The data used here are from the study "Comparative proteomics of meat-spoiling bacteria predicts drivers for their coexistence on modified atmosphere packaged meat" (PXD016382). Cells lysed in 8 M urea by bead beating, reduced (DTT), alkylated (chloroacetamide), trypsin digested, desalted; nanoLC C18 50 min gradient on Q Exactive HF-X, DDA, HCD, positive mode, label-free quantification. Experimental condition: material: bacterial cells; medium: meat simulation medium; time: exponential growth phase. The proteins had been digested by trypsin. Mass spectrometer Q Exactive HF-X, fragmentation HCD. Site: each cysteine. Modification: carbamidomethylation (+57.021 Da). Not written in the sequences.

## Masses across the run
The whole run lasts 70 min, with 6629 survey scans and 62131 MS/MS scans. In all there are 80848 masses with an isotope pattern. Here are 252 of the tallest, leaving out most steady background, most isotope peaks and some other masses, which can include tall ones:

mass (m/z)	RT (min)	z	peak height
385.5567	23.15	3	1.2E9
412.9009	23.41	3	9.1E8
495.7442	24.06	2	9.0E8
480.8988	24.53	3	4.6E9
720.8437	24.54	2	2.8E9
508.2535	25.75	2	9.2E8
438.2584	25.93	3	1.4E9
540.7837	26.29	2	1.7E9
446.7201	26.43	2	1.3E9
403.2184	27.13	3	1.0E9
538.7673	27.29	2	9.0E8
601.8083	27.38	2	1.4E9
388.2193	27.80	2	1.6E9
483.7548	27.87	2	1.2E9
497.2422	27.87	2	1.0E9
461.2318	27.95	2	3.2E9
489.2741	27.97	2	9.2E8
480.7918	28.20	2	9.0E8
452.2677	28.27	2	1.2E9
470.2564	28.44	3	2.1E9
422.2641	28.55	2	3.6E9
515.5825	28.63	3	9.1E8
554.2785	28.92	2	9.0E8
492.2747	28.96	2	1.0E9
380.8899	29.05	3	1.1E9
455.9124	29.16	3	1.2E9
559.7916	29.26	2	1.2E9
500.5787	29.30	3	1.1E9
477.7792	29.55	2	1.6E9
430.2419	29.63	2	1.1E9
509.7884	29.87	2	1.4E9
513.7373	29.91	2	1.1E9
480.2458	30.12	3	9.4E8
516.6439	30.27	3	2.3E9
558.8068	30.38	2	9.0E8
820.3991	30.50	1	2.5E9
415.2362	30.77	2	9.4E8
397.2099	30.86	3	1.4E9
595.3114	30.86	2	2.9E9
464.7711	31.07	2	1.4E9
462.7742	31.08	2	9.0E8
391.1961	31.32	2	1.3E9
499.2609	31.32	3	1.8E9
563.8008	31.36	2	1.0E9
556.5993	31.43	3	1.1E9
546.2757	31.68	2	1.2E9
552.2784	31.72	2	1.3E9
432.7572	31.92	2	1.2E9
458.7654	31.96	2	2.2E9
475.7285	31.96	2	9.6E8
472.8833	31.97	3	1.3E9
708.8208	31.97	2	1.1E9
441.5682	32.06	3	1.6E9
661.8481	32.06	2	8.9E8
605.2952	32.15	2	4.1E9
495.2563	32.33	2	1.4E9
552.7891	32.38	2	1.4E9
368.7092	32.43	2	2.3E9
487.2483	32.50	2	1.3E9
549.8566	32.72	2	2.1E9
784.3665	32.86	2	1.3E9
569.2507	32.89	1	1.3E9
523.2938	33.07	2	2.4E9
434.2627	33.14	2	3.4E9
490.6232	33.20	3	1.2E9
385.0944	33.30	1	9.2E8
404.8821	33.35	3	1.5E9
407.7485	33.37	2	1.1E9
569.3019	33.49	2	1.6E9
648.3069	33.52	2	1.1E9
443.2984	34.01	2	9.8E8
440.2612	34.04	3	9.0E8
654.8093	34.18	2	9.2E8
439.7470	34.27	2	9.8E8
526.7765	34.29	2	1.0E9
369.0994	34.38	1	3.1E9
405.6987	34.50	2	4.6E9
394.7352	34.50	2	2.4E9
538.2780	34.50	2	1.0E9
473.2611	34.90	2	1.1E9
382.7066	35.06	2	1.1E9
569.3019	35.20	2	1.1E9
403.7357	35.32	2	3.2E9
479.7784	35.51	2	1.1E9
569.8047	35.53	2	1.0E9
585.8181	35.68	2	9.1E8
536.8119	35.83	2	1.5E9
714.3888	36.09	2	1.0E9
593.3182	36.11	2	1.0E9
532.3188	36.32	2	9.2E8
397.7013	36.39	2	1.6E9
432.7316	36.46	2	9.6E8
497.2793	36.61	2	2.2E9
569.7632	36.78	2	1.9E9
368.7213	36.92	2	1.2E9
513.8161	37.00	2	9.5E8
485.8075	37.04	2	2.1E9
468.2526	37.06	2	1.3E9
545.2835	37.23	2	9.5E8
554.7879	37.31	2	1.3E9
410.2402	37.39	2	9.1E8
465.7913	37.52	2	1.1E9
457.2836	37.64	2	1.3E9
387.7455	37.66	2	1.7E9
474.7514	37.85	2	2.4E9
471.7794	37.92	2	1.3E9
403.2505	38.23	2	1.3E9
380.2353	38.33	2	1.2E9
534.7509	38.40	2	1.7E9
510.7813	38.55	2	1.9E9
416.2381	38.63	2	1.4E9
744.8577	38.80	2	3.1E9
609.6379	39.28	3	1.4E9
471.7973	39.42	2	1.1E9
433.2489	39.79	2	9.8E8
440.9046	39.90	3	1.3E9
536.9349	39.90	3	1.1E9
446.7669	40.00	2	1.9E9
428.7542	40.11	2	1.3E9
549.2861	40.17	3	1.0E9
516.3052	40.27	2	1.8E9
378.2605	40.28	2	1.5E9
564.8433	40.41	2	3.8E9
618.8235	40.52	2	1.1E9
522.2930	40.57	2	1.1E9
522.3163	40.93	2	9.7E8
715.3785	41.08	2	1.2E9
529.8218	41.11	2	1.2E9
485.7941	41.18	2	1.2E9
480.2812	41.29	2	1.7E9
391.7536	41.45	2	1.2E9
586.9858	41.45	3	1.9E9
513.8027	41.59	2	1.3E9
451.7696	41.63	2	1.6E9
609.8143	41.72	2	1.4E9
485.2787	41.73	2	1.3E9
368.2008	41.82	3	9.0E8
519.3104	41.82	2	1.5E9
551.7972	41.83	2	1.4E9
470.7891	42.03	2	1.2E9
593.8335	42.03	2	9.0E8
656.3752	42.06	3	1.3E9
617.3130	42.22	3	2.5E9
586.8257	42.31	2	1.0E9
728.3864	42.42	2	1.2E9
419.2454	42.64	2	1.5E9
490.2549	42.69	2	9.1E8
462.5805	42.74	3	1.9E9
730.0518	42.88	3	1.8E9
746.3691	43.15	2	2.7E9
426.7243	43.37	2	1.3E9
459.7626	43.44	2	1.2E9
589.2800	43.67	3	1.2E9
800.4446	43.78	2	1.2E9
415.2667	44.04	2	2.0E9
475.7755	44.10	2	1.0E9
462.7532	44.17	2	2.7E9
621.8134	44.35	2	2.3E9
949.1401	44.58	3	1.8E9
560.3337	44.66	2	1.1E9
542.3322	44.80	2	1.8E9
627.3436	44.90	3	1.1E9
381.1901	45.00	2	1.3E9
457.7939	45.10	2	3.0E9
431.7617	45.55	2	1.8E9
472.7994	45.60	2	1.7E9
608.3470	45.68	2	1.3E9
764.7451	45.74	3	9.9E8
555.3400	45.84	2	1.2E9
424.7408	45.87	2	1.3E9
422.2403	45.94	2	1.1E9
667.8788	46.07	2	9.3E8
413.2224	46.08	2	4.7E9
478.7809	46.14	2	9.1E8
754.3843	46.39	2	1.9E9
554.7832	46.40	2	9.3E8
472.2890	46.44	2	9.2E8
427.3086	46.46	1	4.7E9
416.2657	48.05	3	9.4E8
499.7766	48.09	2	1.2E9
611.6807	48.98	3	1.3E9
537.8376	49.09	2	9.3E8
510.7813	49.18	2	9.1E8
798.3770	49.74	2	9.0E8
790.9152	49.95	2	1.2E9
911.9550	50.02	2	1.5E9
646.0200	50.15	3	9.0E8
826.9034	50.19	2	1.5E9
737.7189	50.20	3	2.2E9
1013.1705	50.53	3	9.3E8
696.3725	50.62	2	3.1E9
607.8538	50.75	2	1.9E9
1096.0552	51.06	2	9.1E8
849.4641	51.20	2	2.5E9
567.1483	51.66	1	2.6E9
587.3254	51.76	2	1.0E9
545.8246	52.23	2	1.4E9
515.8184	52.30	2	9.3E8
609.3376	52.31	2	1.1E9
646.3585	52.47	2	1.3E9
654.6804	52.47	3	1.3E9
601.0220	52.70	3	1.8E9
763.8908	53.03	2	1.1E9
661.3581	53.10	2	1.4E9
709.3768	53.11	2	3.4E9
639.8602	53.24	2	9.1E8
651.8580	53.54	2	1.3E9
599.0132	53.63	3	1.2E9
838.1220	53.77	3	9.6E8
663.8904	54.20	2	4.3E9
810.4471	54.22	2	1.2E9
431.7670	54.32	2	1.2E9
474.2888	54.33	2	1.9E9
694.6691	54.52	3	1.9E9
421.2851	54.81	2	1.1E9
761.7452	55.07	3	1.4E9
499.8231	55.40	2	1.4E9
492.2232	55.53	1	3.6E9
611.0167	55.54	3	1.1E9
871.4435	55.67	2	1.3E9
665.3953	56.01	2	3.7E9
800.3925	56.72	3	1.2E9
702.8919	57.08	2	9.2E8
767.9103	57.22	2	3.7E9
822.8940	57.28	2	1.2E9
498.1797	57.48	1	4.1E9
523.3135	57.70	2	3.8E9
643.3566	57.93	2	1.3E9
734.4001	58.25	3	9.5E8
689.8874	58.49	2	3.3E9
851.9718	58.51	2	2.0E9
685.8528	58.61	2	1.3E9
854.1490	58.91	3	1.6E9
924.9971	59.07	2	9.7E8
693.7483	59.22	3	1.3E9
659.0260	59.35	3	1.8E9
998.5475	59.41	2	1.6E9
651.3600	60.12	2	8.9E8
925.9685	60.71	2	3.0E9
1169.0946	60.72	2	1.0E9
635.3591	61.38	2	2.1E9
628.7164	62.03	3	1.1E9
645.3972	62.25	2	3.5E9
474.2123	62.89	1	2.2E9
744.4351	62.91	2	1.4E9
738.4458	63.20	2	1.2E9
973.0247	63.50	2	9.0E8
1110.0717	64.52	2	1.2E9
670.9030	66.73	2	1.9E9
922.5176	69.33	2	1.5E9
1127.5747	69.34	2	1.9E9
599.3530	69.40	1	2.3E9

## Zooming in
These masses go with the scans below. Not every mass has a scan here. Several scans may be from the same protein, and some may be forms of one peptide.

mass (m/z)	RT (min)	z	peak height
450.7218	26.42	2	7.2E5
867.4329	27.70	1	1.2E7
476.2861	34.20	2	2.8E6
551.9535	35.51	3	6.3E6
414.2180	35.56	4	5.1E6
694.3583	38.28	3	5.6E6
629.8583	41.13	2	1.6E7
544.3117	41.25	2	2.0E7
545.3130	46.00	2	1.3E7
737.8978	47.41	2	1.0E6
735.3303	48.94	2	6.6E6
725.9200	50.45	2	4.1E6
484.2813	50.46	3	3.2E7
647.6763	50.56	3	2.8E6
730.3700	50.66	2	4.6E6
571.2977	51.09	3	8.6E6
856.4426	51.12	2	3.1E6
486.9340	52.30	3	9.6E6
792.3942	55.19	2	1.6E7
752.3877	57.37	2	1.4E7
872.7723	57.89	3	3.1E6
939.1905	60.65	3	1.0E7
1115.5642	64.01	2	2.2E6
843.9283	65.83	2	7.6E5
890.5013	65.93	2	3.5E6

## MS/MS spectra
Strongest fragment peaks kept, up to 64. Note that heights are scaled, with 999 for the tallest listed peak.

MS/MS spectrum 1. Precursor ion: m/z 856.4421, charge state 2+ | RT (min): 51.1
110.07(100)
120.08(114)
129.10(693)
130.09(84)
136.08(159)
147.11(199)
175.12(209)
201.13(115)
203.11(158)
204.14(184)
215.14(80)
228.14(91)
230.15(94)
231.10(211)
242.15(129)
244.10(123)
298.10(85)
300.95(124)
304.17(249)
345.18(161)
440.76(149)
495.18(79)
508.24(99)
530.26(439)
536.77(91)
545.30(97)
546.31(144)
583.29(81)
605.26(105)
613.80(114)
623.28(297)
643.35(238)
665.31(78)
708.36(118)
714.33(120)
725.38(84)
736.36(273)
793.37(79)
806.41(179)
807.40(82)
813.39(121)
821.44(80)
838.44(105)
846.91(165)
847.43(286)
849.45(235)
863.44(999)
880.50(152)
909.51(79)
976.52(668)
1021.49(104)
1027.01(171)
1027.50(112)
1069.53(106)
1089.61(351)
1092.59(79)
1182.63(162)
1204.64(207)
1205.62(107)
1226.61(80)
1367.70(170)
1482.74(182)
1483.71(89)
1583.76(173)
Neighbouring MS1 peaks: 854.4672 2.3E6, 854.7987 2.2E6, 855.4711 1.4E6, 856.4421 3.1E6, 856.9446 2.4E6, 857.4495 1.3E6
Annotated peaks: y1 175.12, y2 304.17, y4 530.26, y5 643.35, y6 806.41, y7 863.44, y8 976.52, y9 1089.61, y10 1204.64, y11 1367.70, y12 1482.74, b2 230.15, b3 345.18, b4 508.24, b5 623.28, b6 736.36, b7 849.45, b9 1069.53, b10 1182.63, b5-H2O 605.26, precursor-H2O^2+ 847.43, internal TDYD 495.18, imm(Y) 136.08
Top hit: KTDYDIIGYLPEER
ID confidence: 99%
Also possible: nothing close
Source protein: ABC transporter ATP-binding protein (RAK27_06875, A0AAW9K7X0)

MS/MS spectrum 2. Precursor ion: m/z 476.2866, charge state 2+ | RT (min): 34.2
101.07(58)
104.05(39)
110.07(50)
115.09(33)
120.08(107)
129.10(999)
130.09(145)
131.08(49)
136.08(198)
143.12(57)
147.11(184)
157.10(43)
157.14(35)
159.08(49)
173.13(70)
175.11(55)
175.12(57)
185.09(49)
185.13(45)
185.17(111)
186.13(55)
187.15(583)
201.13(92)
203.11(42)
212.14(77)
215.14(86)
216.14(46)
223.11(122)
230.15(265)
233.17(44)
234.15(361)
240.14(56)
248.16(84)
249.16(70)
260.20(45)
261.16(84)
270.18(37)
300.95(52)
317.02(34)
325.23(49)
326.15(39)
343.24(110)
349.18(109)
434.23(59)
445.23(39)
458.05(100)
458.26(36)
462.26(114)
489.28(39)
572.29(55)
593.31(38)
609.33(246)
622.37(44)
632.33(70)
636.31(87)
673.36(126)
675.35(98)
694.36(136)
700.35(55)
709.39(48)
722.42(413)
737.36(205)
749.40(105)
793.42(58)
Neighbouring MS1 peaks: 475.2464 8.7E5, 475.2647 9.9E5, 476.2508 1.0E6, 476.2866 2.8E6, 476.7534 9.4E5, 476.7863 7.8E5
Annotated peaks: y1 147.11, y2 234.15, y3 349.18, y4 462.26, y5 609.33, y6 722.42, b2 230.15, b3 343.24, y1-H2O 129.10, y1-NH3 130.09, y2-H2O 216.14, b2-H2O 212.14, b3-H2O 325.23, internal IFID 489.28, imm(F) 120.08
Top hit: TKIFIDSK
ID confidence: 99%
Also possible: nothing close
Source protein: ABC transporter ATP-binding protein (RAK27_06875, A0AAW9K7X0)

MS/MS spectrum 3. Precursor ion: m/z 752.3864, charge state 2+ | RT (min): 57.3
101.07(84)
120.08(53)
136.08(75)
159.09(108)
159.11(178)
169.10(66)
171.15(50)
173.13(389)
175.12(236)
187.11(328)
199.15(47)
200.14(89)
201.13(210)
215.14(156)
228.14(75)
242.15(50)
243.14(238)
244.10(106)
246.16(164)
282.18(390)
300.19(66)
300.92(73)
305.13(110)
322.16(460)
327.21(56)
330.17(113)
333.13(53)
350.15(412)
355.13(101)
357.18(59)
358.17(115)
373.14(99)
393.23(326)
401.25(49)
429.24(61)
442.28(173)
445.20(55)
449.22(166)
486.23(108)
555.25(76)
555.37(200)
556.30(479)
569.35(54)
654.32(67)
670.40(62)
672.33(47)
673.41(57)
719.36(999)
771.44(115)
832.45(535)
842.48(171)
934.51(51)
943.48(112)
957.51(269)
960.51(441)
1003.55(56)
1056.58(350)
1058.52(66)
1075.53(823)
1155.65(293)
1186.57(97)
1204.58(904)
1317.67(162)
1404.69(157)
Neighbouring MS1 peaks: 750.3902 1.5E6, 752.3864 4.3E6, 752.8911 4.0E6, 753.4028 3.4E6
Annotated peaks: y1 175.12, y2 246.16, y3 393.23, y4 556.30, y5 719.36, y6 832.45, y7 960.51, y8 1075.53, y9 1204.58, y10 1317.67, y11 1404.69, b2 187.11, b3 300.19, b4 429.24, b6 672.33, y7-NH3 943.48, y9-H2O 1186.57, b2-H2O 169.10, b3-H2O 282.18, b6-H2O 654.32, a2 159.11, a4 401.25, internal SI-CO 173.13, internal SI 201.13, internal IE-CO 215.14, internal QI 242.15, internal IE 243.14, internal DQ 244.10, internal SIE 330.17, internal EDQ-H2O 355.13, internal DQI 357.18, internal IED 358.17, internal EDQ 373.14, internal SIED 445.20, internal IEDQ 486.23, imm(Q) 101.07, imm(F) 120.08, imm(Y) 136.08
Top hit: VSIEDQIYYFAR
ID confidence: 99%
Also possible: nothing close
Source protein: ABC transporter ATP-binding protein (RAK27_06875, A0AAW9K7X0)
Likely interfering peptide: WYVVDATDIPLGR, charge 2, m/z 752.90; its peaks: b2 350.15, y4 442.28, b3 449.22, y5 555.37, y7 771.44, y8 842.48, y9 957.51, y10 1056.58, y11 1155.65

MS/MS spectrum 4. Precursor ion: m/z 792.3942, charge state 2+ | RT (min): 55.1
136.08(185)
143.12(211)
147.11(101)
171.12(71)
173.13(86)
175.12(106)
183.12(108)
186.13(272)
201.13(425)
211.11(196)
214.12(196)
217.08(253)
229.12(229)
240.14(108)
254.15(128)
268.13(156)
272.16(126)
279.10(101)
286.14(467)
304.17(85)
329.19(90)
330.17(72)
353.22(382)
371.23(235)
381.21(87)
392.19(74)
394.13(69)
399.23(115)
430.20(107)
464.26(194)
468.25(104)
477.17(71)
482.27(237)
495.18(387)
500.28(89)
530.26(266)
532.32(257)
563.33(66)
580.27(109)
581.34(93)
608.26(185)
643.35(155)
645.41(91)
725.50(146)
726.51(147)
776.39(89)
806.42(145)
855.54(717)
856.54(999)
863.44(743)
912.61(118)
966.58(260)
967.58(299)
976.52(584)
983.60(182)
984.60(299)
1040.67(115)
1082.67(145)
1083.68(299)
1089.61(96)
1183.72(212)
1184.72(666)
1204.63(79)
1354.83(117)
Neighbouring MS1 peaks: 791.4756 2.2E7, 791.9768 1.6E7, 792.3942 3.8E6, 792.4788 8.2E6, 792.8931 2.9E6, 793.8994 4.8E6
Against scan 1, the neutral mass is about 128.10 Da lighter. Shared peaks include scan 1's y2, y4, y5, y6, y7, y8, y9 and y10. Shifted by that mass: that scan's b3 to 217.08 (b2 here), b5 to 495.18 (b4 here), b6 to 608.26 (b5 here).
Annotated peaks: y1 175.12, y2 304.17, y4 530.26, y5 643.35, y6 806.42, y7 863.44, y8 976.52, y9 1089.61, y10 1204.63, b2 217.08, b4 495.18, b5 608.26, b4-H2O 477.17, a5 580.27, internal YDI 392.19, internal DYD 394.13, imm(Y) 136.08
Top hit: TDYDIIGYLPEER
ID confidence: 99%
Also possible: nothing close
Source protein: ABC transporter ATP-binding protein (RAK27_06875, A0AAW9K7X0)
Likely interfering peptide: EVGITVQPLIGGASIK, charge 2, m/z 791.48; its peaks: y1 147.11, b2 229.12, b3 286.14, b4 399.23, b5 500.28, y6 532.32, y7 645.41, y9 855.54, y10 983.60, y11 1082.67, y12 1183.72

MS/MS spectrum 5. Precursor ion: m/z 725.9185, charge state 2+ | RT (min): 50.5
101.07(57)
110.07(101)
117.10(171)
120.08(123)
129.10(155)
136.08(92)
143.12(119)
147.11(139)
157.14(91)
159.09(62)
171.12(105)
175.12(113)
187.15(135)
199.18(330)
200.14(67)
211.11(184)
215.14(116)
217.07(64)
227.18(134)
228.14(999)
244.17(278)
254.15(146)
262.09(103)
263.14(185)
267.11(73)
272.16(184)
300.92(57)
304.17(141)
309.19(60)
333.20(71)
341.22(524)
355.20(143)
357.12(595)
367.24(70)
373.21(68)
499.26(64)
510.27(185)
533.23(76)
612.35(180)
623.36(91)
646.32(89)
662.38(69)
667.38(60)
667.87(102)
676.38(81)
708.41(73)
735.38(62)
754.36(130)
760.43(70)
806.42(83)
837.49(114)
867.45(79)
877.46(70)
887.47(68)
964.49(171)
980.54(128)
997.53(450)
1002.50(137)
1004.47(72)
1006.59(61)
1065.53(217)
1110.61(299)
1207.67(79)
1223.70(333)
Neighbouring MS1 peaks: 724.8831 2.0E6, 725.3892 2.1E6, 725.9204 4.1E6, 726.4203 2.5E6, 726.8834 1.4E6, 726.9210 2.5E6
Annotated peaks: y1 147.11, y2 244.17, y3 373.21, y4 510.27, y5 623.36, y7 837.49, y8 997.53, y9 1110.61, y10 1223.70, y10^2+ 612.35, y11^2+ 676.38, b2 228.14, b3 341.22, b10 1207.67, y1-H2O 129.10, y3-H2O 355.20, y11-H2O^2+ 667.38, y11-NH3^2+ 667.87, b2-NH3 211.11, a2 200.14, internal TL-CO 187.15, internal LI-CO 199.18, internal TL 215.14, internal LI 227.18, internal CT 262.09, internal HE 267.11, imm(Q) 101.07, imm(H) 110.07
Top hit: VQLICTLIHEPK
ID confidence: 99%
Also possible: nothing close
Source protein: ABC transporter ATP-binding protein (RAK27_06875, A0AAW9K7X0)
Likely interfering peptide: GITITSAATTAEWK, charge 2, m/z 725.39; its peaks: b2 171.12, b3 272.16, y2 333.20, y6 735.38, y7 806.42, y8 877.46, y9 964.49, y10 1065.53

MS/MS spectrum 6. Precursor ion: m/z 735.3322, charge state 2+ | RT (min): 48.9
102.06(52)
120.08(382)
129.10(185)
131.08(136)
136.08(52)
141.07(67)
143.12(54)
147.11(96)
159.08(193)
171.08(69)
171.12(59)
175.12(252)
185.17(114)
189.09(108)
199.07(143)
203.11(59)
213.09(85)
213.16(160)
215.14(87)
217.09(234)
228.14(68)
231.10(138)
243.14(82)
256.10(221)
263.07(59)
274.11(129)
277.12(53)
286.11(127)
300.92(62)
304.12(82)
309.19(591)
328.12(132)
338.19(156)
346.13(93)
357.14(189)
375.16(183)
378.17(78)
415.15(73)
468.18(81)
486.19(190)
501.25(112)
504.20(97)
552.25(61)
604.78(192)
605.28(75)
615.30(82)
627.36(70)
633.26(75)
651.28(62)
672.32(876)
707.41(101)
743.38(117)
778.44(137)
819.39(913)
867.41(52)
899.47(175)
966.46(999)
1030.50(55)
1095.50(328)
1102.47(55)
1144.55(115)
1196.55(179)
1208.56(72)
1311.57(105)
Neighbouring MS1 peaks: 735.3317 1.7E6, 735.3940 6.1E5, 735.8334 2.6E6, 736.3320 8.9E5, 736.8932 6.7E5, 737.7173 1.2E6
Annotated peaks: y1 175.12, y2 338.19, y3 501.25, y5 672.32, y6 819.39, y7 966.46, y8 1095.50, y9 1196.55, y10 1311.57, b2 159.08, b3 274.11, b4 375.16, b5 504.20, b6 651.28, b2-H2O 141.07, b3-H2O 256.10, b4-H2O 357.14, b5-H2O 486.19, b6-H2O 633.26, a2 131.08, internal DT-CO 189.09, internal DT-H2O 199.07, internal TE-CO 203.11, internal TE-H2O 213.09, internal DT 217.09, internal TE 231.10, internal EF 277.12, internal SDT-H2O 286.11, internal SDT 304.12, internal DTE-H2O 328.12, internal DTE 346.13, internal TEF 378.17, imm(E) 102.06, imm(F) 120.08, imm(Y) 136.08
Top hit: ASDTEFFGNYYR
ID confidence: 99%
Also possible: nothing close
Source protein: Glutamate-1-semialdehyde 2,1-aminomutase (hemL, A0AAW9JUB4)

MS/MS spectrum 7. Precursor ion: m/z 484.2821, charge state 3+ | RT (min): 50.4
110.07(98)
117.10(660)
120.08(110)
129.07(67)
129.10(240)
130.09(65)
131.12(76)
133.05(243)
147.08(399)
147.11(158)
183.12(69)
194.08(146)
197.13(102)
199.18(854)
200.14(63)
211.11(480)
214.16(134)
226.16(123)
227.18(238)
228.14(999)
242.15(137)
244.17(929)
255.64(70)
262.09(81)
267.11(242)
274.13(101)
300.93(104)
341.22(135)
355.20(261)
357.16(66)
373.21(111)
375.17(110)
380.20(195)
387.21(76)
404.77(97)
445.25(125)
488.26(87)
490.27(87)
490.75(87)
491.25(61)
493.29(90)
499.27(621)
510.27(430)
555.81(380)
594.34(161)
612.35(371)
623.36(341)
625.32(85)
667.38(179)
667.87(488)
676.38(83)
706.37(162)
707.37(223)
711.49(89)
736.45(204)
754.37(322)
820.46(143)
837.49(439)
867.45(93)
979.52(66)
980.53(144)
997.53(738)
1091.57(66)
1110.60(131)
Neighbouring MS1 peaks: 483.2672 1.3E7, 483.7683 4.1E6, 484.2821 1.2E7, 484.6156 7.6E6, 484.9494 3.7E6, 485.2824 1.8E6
Same neutral mass as scan 5, in a different charge state and at about the same time. Recurring here: that scan's y3, y4, y5, y7, y8, y9, y10^2+ and y11^2+.
Annotated peaks: y1 147.11, y2 244.17, y3 373.21, y4 510.27, y4^2+ 255.64, y5 623.36, y6 736.45, y7 837.49, y8 997.53, y8^2+ 499.27, y9 1110.60, y9^2+ 555.81, y10^2+ 612.35, y11^2+ 676.38, b2 228.14, b3 341.22, y1-H2O 129.10, y1-NH3 130.09, y2-H2O 226.16, y3-H2O 355.20, y8-H2O 979.52, y8-H2O^2+ 490.27, y8-NH3^2+ 490.75, y11-H2O^2+ 667.38, y11-NH3^2+ 667.87, b2-NH3 211.11, a2 200.14, internal LI-CO 199.18, internal QL-CO 214.16, internal LI 227.18, internal QL 242.15, internal CT 262.09, internal HE 267.11, internal IC 274.13, internal ICT-H2O 357.16, internal ICT 375.17, internal IHE 380.20, internal LIC 387.21, internal LICT 488.26, internal LIHE 493.29, imm(H) 110.07, imm(C(cam)) 133.05
Top hit: VQLICTLIHEPK
ID confidence: 99%
Also possible: nothing close
Source protein: ABC transporter ATP-binding protein (RAK27_06875, A0AAW9K7X0)

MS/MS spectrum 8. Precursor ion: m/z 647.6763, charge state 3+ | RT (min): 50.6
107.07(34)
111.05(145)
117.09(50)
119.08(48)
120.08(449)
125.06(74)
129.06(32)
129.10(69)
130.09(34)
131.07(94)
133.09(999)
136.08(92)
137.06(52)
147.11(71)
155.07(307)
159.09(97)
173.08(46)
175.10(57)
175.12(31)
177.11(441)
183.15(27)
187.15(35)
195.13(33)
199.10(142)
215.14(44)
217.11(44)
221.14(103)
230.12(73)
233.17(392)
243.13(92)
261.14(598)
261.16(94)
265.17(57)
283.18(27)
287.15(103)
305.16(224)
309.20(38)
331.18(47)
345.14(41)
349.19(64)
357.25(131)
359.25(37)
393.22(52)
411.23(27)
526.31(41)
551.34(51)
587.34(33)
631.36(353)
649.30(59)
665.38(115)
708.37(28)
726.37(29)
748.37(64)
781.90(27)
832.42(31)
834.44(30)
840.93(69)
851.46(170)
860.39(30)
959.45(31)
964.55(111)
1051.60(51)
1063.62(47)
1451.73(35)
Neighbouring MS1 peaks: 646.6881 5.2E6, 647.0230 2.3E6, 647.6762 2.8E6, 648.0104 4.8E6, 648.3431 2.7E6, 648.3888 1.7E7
Annotated peaks: y1 147.11, y3 357.25, y5 551.34, y6 665.38, y7 851.46, y8 964.55, y9 1063.62, y13^2+ 726.37, y15^2+ 840.93, b2 261.16, y1-H2O 129.10, y1-NH3 130.09, y7-NH3 834.44, y14-NH3^2+ 781.90, y15-NH3^2+ 832.42, b8-H2O 860.39, a2 233.17, internal TQD 345.14, imm(F) 120.08, imm(W) 159.09
Top hit: FLTQDSGEVLWNGHPLK
ID confidence: 99%
Also possible: nothing close
Source protein: ABC transporter ATP-binding protein (RAK27_06875, A0AAW9K7X0)

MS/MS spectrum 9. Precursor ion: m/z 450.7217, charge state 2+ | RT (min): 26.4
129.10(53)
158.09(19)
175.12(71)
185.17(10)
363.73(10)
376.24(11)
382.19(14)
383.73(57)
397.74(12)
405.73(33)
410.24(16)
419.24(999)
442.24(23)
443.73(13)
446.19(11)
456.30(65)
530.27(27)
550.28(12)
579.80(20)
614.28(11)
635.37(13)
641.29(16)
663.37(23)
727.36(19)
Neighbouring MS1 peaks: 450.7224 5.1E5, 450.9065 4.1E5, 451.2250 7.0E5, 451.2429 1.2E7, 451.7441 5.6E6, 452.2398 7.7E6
Annotated peaks: y6 641.29
Top hit: MKAGDLHE
ID confidence: 60%
Also possible: nothing close
Source protein: ABC transporter ATP-binding protein (RAK27_06875, A0AAW9K7X0), if the peptide is right

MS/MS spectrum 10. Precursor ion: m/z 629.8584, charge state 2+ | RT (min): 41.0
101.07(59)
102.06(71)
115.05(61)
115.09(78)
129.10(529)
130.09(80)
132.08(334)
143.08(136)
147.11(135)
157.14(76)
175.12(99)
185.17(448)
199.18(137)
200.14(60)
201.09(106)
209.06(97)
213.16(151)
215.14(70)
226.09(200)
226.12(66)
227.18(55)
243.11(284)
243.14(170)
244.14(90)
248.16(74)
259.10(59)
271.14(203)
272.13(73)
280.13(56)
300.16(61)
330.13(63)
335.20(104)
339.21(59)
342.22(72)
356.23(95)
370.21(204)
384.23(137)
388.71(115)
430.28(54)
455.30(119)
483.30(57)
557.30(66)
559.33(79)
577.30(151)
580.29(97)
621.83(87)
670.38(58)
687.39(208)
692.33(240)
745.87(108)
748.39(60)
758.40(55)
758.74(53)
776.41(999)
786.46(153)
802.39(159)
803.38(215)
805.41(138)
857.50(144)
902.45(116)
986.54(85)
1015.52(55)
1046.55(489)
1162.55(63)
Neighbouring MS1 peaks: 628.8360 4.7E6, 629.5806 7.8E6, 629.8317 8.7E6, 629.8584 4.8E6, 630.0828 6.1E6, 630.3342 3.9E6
Annotated peaks: y1 175.12, y6 580.29, y8 776.41, y8^2+ 388.71, y12 1046.55, b2 213.16, b5 384.23, b6 483.30, a2 185.17, a6 455.30, internal GGGV 271.14
Top hit: VIGGGVPVGAYGGR
ID confidence: 90%
Also possible: nothing close
Source protein: Glutamate-1-semialdehyde 2,1-aminomutase (hemL, A0AAW9JUB4)
Likely interfering peptide: NQLLDKAELAEKDNQLDNQSTK, charge 4, m/z 629.58; its peaks: y1 147.11, b2 243.11, y2 248.16, y3 335.20, y5 577.30, y6 692.33, y7 805.41, y10 1162.55

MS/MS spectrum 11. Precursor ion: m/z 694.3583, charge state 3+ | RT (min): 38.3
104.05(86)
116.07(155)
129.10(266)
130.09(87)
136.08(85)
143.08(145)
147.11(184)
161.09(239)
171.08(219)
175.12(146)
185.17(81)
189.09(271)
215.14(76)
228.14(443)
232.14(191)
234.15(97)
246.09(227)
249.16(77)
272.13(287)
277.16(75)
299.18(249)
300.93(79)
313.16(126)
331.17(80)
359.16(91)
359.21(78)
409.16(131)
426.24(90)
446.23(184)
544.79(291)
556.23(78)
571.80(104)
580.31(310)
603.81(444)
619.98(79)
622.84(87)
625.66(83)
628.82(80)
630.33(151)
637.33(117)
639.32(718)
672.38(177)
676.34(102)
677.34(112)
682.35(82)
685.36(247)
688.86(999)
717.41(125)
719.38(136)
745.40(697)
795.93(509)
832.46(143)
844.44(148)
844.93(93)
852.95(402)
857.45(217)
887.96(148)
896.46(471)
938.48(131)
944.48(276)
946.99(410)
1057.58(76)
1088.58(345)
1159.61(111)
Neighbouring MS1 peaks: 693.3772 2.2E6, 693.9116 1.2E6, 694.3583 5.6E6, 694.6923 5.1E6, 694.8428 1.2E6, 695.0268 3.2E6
Annotated peaks: y1 175.12, y6 717.41, y6^2+ 359.21, y10^2+ 603.81, y11^2+ 639.32, y12^2+ 688.86, y13^2+ 745.40, y14^2+ 795.93, y15^2+ 852.95, y16^2+ 896.46, y17^2+ 946.99, b2 189.09, y15-NH3^2+ 844.44, y16-NH3^2+ 887.96, y17-NH3^2+ 938.48, b2-H2O 171.08, b3-H2O 272.13, b4-H2O 359.16, b9-H2O 857.45, a2 161.09, internal TL 215.14, imm(Y) 136.08
Top hit: STTSNTLVAPYNDSEAVRR
ID confidence: 99%
Also possible: nothing close
Source protein: Glutamate-1-semialdehyde 2,1-aminomutase (hemL, A0AAW9JUB4)

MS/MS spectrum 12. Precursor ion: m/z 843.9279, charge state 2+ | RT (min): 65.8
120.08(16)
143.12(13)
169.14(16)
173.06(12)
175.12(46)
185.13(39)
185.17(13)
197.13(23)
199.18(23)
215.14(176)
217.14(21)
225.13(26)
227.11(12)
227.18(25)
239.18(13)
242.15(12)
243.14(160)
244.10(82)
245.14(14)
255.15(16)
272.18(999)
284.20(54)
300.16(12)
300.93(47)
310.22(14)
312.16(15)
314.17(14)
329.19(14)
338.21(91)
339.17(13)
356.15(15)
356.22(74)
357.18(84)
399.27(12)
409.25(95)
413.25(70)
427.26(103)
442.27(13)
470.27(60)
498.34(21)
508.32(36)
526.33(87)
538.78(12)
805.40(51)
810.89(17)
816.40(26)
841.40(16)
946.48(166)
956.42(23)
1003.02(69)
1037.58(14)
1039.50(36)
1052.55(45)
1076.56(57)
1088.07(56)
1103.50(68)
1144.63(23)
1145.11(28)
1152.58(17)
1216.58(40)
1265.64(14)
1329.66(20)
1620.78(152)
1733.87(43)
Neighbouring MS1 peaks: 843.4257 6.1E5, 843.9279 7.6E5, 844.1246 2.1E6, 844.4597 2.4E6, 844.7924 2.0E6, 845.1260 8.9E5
Annotated peaks: y1 175.12, y7 841.40, y8 956.42, y9 1103.50, y10 1216.58, y11 1329.66, b2 173.06, b3 244.10, b4 357.18, b5 470.27, y9-CH4SO 1039.50, y10-CH4SO 1152.58, b4-H2O 339.17, a4 329.19, a5 442.27, imm(F) 120.08
Top hit: DGALLIFDEVM[Oxidation]SGFR at M+1
ID confidence: 90%
Also possible: nothing close
Source protein: Glutamate-1-semialdehyde 2,1-aminomutase (hemL, A0AAW9JUB4)

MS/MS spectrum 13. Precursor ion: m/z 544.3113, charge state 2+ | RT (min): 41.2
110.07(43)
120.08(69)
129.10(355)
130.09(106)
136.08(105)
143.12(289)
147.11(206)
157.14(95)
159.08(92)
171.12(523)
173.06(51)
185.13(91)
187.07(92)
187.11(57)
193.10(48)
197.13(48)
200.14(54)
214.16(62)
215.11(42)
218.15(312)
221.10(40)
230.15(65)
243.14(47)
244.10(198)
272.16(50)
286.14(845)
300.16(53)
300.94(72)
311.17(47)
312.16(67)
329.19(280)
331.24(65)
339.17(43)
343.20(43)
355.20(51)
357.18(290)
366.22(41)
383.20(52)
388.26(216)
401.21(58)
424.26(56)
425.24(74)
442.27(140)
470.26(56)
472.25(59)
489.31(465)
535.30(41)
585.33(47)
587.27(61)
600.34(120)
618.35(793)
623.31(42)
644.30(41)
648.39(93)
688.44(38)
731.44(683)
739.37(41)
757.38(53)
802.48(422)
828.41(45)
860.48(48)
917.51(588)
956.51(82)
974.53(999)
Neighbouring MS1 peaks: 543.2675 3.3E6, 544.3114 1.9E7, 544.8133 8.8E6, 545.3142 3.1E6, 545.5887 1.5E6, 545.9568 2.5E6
Annotated peaks: y1 147.11, y2 218.15, y3 331.24, y4 388.26, y5 489.31, y6 618.35, y7 731.44, y7^2+ 366.22, y8 802.48, y9 917.51, y10 974.53, b2 171.12, b3 286.14, b4 357.18, b5 470.26, b8 757.38, y1-H2O 129.10, y1-NH3 130.09, y2-H2O 200.14, y6-H2O 600.34, y10-H2O 956.51, b4-H2O 339.17, b8-H2O 739.37, a2 143.12, a4 329.19, a5 442.27, precursor-H2O^2+ 535.30, internal AL-CO 157.14, internal TG 159.08, internal GD 173.06, internal AL 185.13, internal DA 187.07, internal LE 243.14, internal GDA 244.10, internal TGI 272.16, internal DAL 300.16, internal TGIA 343.20, internal LETG 401.21
Top hit: LGDALETGIAK
ID confidence: 99%
Also possible: nothing close
Source protein: Glutamate-1-semialdehyde 2,1-aminomutase (hemL, A0AAW9JUB4)

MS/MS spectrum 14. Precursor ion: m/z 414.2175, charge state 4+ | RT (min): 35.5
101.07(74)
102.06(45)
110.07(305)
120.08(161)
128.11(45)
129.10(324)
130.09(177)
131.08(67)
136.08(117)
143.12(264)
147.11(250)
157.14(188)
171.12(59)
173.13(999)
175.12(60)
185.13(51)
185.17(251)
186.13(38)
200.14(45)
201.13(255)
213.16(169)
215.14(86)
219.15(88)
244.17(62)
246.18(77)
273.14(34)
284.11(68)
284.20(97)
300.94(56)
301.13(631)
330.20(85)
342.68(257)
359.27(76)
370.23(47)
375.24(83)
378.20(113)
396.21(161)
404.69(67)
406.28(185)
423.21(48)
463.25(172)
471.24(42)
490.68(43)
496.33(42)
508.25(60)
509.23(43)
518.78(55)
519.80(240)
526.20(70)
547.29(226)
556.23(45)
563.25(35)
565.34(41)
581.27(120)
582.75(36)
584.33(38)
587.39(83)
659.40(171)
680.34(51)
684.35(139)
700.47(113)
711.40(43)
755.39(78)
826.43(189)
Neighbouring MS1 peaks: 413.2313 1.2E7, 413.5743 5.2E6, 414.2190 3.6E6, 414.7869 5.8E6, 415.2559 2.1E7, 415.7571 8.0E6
Annotated peaks: y1 147.11, y2 246.18, y3 359.27, y13^3+ 471.24, b10^2+ 556.23, y1-H2O 129.10, y1-NH3 130.09, b11-H2O^2+ 582.75, a2 215.14, imm(E) 102.06, imm(H) 110.07, imm(Y) 136.08
Top hit: LEGSYHGHDDALLVK
ID confidence: 90%
Also possible: nothing close
Source protein: Glutamate-1-semialdehyde 2,1-aminomutase (hemL, A0AAW9JUB4)

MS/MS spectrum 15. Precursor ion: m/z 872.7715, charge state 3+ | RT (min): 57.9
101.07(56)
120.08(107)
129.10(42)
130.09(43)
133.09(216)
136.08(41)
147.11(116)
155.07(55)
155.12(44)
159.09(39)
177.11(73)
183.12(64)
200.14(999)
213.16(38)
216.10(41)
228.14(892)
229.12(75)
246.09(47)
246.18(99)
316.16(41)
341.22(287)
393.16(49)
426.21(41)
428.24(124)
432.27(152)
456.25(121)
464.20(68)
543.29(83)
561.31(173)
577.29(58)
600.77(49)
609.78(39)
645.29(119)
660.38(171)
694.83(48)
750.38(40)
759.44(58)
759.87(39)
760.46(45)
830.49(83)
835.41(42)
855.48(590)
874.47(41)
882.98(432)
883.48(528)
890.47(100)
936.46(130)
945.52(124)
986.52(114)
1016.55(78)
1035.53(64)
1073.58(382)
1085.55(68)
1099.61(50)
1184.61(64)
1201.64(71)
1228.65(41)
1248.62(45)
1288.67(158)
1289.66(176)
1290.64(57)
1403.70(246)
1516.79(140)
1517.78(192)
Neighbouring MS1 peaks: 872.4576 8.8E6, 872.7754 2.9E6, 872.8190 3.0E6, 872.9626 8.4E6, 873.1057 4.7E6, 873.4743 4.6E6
Annotated peaks: y9 855.48, y9^2+ 428.24, y10 986.52, y11 1099.61, y12 1228.65, b11^2+ 609.78, b12^2+ 645.29, b13^2+ 694.83, b11-H2O^2+ 600.77, imm(F) 120.08
Top hit: STEHSEAIFSEAVELMPGGVSSPVR
ID confidence: 90%
Also possible: nothing close
Source protein: Glutamate-1-semialdehyde 2,1-aminomutase (hemL, A0AAW9JUB4)
Likely interfering peptide: NILDSQGADAVVEWVK, charge 2, m/z 872.46; its peaks: y1 147.11, b2 228.14, y2 246.18, b3 341.22, y3 432.27, b4 456.25, y4 561.31, y5 660.38, y7 830.49, y8 945.52, y9 1016.55, y10 1073.58, y11 1201.64, y12 1288.67, y13 1403.70, y14 1516.79

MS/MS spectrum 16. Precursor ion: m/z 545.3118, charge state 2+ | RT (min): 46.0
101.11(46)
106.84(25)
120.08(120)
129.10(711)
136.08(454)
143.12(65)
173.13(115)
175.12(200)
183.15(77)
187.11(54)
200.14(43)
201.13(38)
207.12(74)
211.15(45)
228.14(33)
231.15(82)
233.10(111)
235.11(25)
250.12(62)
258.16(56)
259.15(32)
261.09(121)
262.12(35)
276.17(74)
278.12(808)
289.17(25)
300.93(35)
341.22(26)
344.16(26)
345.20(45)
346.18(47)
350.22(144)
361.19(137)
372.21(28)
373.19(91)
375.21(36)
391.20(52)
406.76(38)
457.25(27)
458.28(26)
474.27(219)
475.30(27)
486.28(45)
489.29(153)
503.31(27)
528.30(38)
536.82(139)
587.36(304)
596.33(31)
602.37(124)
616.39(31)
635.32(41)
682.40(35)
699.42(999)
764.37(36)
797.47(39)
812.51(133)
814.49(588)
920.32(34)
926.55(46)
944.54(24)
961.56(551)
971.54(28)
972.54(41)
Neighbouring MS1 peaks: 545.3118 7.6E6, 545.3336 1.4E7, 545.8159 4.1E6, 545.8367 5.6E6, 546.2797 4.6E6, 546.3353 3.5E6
Annotated peaks: y1 175.12, y2 289.17, y4 489.29, y5 602.37, y6 699.42, y6^2+ 350.22, y7 812.51, y7^2+ 406.76, y8 926.55, b2 278.12, b3 391.20, y6-NH3 682.40, b2-NH3 261.09, b3-H2O 373.19, a2 250.12, internal TV-CO 173.13, internal LP-CO 183.15, internal NL-CO 200.14, internal TV 201.13, internal LP 211.15, internal NL 228.14, imm(Y) 136.08
Top hit: YNLPITVNR
ID confidence: 99%
Also possible: nothing close
Source protein: Glutamate-1-semialdehyde 2,1-aminomutase (hemL, A0AAW9JUB4)
Likely interfering peptide: KFNLLIGER, charge 2, m/z 545.33; its peaks: b2 276.17, y3 361.19, y4 474.27, b4 503.31, y5 587.36, b5 616.39, y7 814.49, y8 961.56

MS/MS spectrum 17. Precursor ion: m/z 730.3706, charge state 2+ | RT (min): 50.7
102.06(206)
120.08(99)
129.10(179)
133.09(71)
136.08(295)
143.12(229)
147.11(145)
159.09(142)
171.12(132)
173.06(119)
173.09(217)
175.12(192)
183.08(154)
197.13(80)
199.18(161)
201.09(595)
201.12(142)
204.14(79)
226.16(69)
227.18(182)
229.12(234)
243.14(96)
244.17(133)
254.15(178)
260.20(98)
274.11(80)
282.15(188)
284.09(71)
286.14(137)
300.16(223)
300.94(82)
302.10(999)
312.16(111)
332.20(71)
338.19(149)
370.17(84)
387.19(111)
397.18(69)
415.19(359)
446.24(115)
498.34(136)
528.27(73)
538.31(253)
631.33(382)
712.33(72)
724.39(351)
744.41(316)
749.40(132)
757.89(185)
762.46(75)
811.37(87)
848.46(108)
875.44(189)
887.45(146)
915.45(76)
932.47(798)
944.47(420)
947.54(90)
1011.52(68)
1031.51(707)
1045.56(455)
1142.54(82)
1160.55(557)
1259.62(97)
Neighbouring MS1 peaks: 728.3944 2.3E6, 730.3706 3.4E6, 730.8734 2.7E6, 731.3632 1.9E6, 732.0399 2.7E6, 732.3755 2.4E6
Annotated peaks: y1 147.11, y2 204.14, y4 332.20, y5 446.24, y7 631.33, y8 744.41, y9 875.44, y10 932.47, y11 1045.56, b2 173.06, b3 302.10, b4 415.19, b5 528.27, y1-H2O 129.10, y10-NH3 915.45, b3-H2O 284.09, b4-H2O 397.18, a3 274.11, imm(E) 102.06
Top hit: DGEILGMIGQNGAGK
ID confidence: 90%
Also possible: nothing close
Source protein: ABC transporter ATP-binding protein (RAK27_06875, A0AAW9K7X0)
Likely interfering peptide: EAVESGYWSLYR, charge 2, m/z 730.36; its peaks: y1 175.12, b2 201.09, b3 300.16, y2 338.19, y4 538.31, y5 724.39, y6 887.45, y7 944.47, y8 1031.51, y9 1160.55, y10 1259.62

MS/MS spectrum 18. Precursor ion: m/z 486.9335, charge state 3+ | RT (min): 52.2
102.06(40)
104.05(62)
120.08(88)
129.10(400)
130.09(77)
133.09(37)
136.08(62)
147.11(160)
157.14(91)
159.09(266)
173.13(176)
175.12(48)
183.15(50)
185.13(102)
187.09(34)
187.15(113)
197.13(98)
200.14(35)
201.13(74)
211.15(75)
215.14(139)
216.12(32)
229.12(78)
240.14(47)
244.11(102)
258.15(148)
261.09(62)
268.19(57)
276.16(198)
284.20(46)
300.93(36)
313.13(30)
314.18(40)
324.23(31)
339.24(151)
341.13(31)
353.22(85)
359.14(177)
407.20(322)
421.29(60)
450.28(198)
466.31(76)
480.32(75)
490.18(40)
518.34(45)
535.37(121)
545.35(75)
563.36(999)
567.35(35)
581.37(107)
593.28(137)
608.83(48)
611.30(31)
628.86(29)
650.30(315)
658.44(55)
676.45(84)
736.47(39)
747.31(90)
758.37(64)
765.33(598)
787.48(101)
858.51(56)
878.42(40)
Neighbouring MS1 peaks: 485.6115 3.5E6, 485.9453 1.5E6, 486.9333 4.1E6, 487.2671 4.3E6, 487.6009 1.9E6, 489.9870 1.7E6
Annotated peaks: y1 147.11, y2 276.16, y3 407.20, y4 593.28, y5 650.30, y6 765.33, y7 878.42, y10^2+ 608.83, b5 581.37, y1-H2O 129.10, y1-NH3 130.09, y2-H2O 258.15, b3-H2O 353.22, b4-H2O 450.28, b5-H2O 563.36, b6-H2O 676.45, a1 102.06, a2 215.14, internal PL-CO 183.15, internal ID-CO 201.13, internal PL 211.15, internal GW-CO 216.12, internal ID 229.12, internal GW 244.11, internal ME 261.09, internal PLI 324.23, internal IKP 339.24, internal DGW 359.14, internal DGWM 490.18, imm(M) 104.05, imm(W) 159.09
Top hit: EIKPLIDGWMEK
ID confidence: 99%
Also possible: nothing close
Source protein: ABC transporter ATP-binding protein (RAK27_06875, A0AAW9K7X0)

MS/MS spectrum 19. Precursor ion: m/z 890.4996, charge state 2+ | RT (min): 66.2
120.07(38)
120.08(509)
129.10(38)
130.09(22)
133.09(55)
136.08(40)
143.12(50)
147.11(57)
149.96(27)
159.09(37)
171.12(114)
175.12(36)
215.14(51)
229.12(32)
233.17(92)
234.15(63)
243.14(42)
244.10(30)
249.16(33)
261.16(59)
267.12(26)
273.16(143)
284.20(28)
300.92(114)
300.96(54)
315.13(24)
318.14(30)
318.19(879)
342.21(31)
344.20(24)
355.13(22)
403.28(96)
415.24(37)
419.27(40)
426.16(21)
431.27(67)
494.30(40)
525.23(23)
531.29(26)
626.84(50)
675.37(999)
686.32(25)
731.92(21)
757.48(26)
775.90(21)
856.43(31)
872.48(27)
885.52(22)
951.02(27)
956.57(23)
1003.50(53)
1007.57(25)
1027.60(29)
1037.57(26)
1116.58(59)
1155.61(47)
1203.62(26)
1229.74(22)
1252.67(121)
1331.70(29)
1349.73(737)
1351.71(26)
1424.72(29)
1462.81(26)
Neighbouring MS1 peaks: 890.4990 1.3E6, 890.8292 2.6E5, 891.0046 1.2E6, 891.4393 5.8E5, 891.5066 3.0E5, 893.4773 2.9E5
Annotated peaks: y1 147.11, y2 234.15, y4 494.30, y10 1155.61, y11 1252.67, y11^2+ 626.84, y12 1349.73, y12^2+ 675.37, y13 1462.81, b2 171.12, b3 318.19, b4 431.27, b10 1116.58, y1-H2O 129.10, y1-NH3 130.09, y12-H2O 1331.70, a2 143.12, a4 403.28, internal IF-CO 233.17, internal IF 261.16, internal PPSQFE 686.32, imm(F) 120.08
Top hit: GIFLPPSQFEGLFLSK
ID confidence: 99%
Also possible: nothing close
Source protein: Glutamate-1-semialdehyde 2,1-aminomutase (hemL, A0AAW9JUB4)

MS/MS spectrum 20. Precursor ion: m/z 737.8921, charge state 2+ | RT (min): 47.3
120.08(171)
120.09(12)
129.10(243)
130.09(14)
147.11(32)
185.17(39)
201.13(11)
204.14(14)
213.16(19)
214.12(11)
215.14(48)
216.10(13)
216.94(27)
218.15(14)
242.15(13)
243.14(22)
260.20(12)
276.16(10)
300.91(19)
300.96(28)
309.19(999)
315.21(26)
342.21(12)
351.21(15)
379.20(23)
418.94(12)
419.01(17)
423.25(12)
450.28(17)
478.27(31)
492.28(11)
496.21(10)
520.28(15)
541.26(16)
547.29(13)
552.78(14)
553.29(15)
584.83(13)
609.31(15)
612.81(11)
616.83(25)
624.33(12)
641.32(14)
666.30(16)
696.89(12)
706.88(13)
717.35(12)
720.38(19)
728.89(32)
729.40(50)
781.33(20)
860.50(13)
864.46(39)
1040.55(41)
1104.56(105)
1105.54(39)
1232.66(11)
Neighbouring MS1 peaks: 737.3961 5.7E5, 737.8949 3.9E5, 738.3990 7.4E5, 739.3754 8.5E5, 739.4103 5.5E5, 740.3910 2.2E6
Against scan 18, the neutral mass is about 15.99 Da heavier. The peaks in common include scan 18's y1 and y2. Shifted by that mass, divided by the ion's charge: scan 18's y5 to 666.30, y6 to 781.33, y10^2+ to 616.83.
Annotated peaks: y1 147.11, y2 276.16, y5 666.30, y6 781.33, y9 1104.56, y9^2+ 552.78, y10 1232.66, y10^2+ 616.83, b2 243.14, y1-H2O 129.10, y1-NH3 130.09, y10-CH4SO^2+ 584.83, b4-H2O 450.28, a2 215.14, precursor-H2O^2+ 728.89, precursor-H2O^2+ isotope 729.40
Top hit: EIKPLIDGWM[Oxidation]EK
ID confidence: 90%
Also possible: nothing close
Source protein: ABC transporter ATP-binding protein (RAK27_06875, A0AAW9K7X0)

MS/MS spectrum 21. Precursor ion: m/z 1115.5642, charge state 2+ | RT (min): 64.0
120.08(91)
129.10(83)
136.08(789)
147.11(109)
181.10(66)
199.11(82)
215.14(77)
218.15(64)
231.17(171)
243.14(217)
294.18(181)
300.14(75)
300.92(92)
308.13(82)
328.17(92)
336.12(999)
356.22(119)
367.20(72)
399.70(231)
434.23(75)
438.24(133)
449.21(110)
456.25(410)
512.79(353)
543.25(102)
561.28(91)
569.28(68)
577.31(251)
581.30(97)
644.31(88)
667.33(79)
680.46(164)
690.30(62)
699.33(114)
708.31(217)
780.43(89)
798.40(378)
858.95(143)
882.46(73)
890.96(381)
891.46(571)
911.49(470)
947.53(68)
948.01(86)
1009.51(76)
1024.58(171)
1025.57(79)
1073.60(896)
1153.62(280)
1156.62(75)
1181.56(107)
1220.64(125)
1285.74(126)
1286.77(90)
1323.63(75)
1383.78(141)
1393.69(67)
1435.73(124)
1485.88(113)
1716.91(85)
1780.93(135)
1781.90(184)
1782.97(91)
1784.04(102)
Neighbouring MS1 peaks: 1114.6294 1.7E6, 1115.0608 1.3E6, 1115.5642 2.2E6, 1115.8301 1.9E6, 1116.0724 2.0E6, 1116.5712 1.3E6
Annotated peaks: y1 147.11, y2 294.18, y9 1073.60, y10 1220.64, y12 1435.73, y15^2+ 890.96, b3 336.12, b4 449.21, y1-H2O 129.10, y15-CH4SO 1716.91, y15-CH4SO^2+ 858.95, a3 308.13, internal PTFSQ 561.28, internal PTFSQM[Oxidation] 708.31, imm(F) 120.08, imm(Y) 136.08, y15^2+ isotope 891.46
Top hit: DGYIPTFSQM[Oxidation]PPTLEEIFK at M+1
ID confidence: 90%
Also possible: nothing close
Source protein: ABC transporter ATP-binding protein (RAK27_06875, A0AAW9K7X0)

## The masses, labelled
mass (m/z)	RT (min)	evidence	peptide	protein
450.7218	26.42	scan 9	MKAGDLHE (uncertain)	ABC transporter ATP-binding protein (A0AAW9K7X0), if the peptide is right
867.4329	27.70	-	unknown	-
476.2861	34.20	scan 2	TKIFIDSK	ABC transporter ATP-binding protein (A0AAW9K7X0)
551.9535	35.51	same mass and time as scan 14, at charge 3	LEGSYHGHDDALLVK	hemL
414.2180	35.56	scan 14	LEGSYHGHDDALLVK	hemL
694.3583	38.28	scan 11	STTSNTLVAPYNDSEAVRR	hemL
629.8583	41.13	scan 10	VIGGGVPVGAYGGR	hemL
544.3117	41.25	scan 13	LGDALETGIAK	hemL
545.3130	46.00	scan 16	YNLPITVNR	hemL
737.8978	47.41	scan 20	EIKPLIDGWM[Oxidation]EK	ABC transporter ATP-binding protein (A0AAW9K7X0)
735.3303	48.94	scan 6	ASDTEFFGNYYR	hemL
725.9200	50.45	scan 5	VQLICTLIHEPK	ABC transporter ATP-binding protein (A0AAW9K7X0)
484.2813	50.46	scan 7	VQLICTLIHEPK	ABC transporter ATP-binding protein (A0AAW9K7X0)
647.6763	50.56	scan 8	FLTQDSGEVLWNGHPLK	ABC transporter ATP-binding protein (A0AAW9K7X0)
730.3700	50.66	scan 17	DGEILGMIGQNGAGK	ABC transporter ATP-binding protein (A0AAW9K7X0)
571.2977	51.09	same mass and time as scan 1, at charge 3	KTDYDIIGYLPEER	ABC transporter ATP-binding protein (A0AAW9K7X0)
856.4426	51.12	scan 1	KTDYDIIGYLPEER	ABC transporter ATP-binding protein (A0AAW9K7X0)
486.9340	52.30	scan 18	EIKPLIDGWMEK	ABC transporter ATP-binding protein (A0AAW9K7X0)
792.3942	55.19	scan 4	TDYDIIGYLPEER	ABC transporter ATP-binding protein (A0AAW9K7X0)
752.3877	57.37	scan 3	VSIEDQIYYFAR	ABC transporter ATP-binding protein (A0AAW9K7X0)
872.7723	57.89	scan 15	STEHSEAIFSEAVELMPGGVSSPVR	hemL
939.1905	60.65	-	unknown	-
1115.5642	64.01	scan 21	DGYIPTFSQM[Oxidation]PPTLEEIFK at M+1	ABC transporter ATP-binding protein (A0AAW9K7X0)
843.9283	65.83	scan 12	DGALLIFDEVM[Oxidation]SGFR at M+1	hemL
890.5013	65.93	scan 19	GIFLPPSQFEGLFLSK	hemL

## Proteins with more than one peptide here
- Scans 1, 2, 3, 4, 5, 7, 8, 17, 18, 20 and 21: 9 peptides of ABC transporter ATP-binding protein (RAK27_06875, A0AAW9K7X0). These scans cover residues 26-40, 50-80, 86-97, 105-116, 138-149, 223-230 and 273-291 of its 299 residues. Scan 9 may belong here too.
- Scans 6, 10, 11, 12, 13, 14, 15, 16 and 19: 9 peptides of Glutamate-1-semialdehyde 2,1-aminomutase (hemL, A0AAW9JUB4). These scans cover residues 3-27, 141-155, 174-192, 233-247, 269-282, 329-339, 344-352, 374-385 and 391-406 of its 431 residues.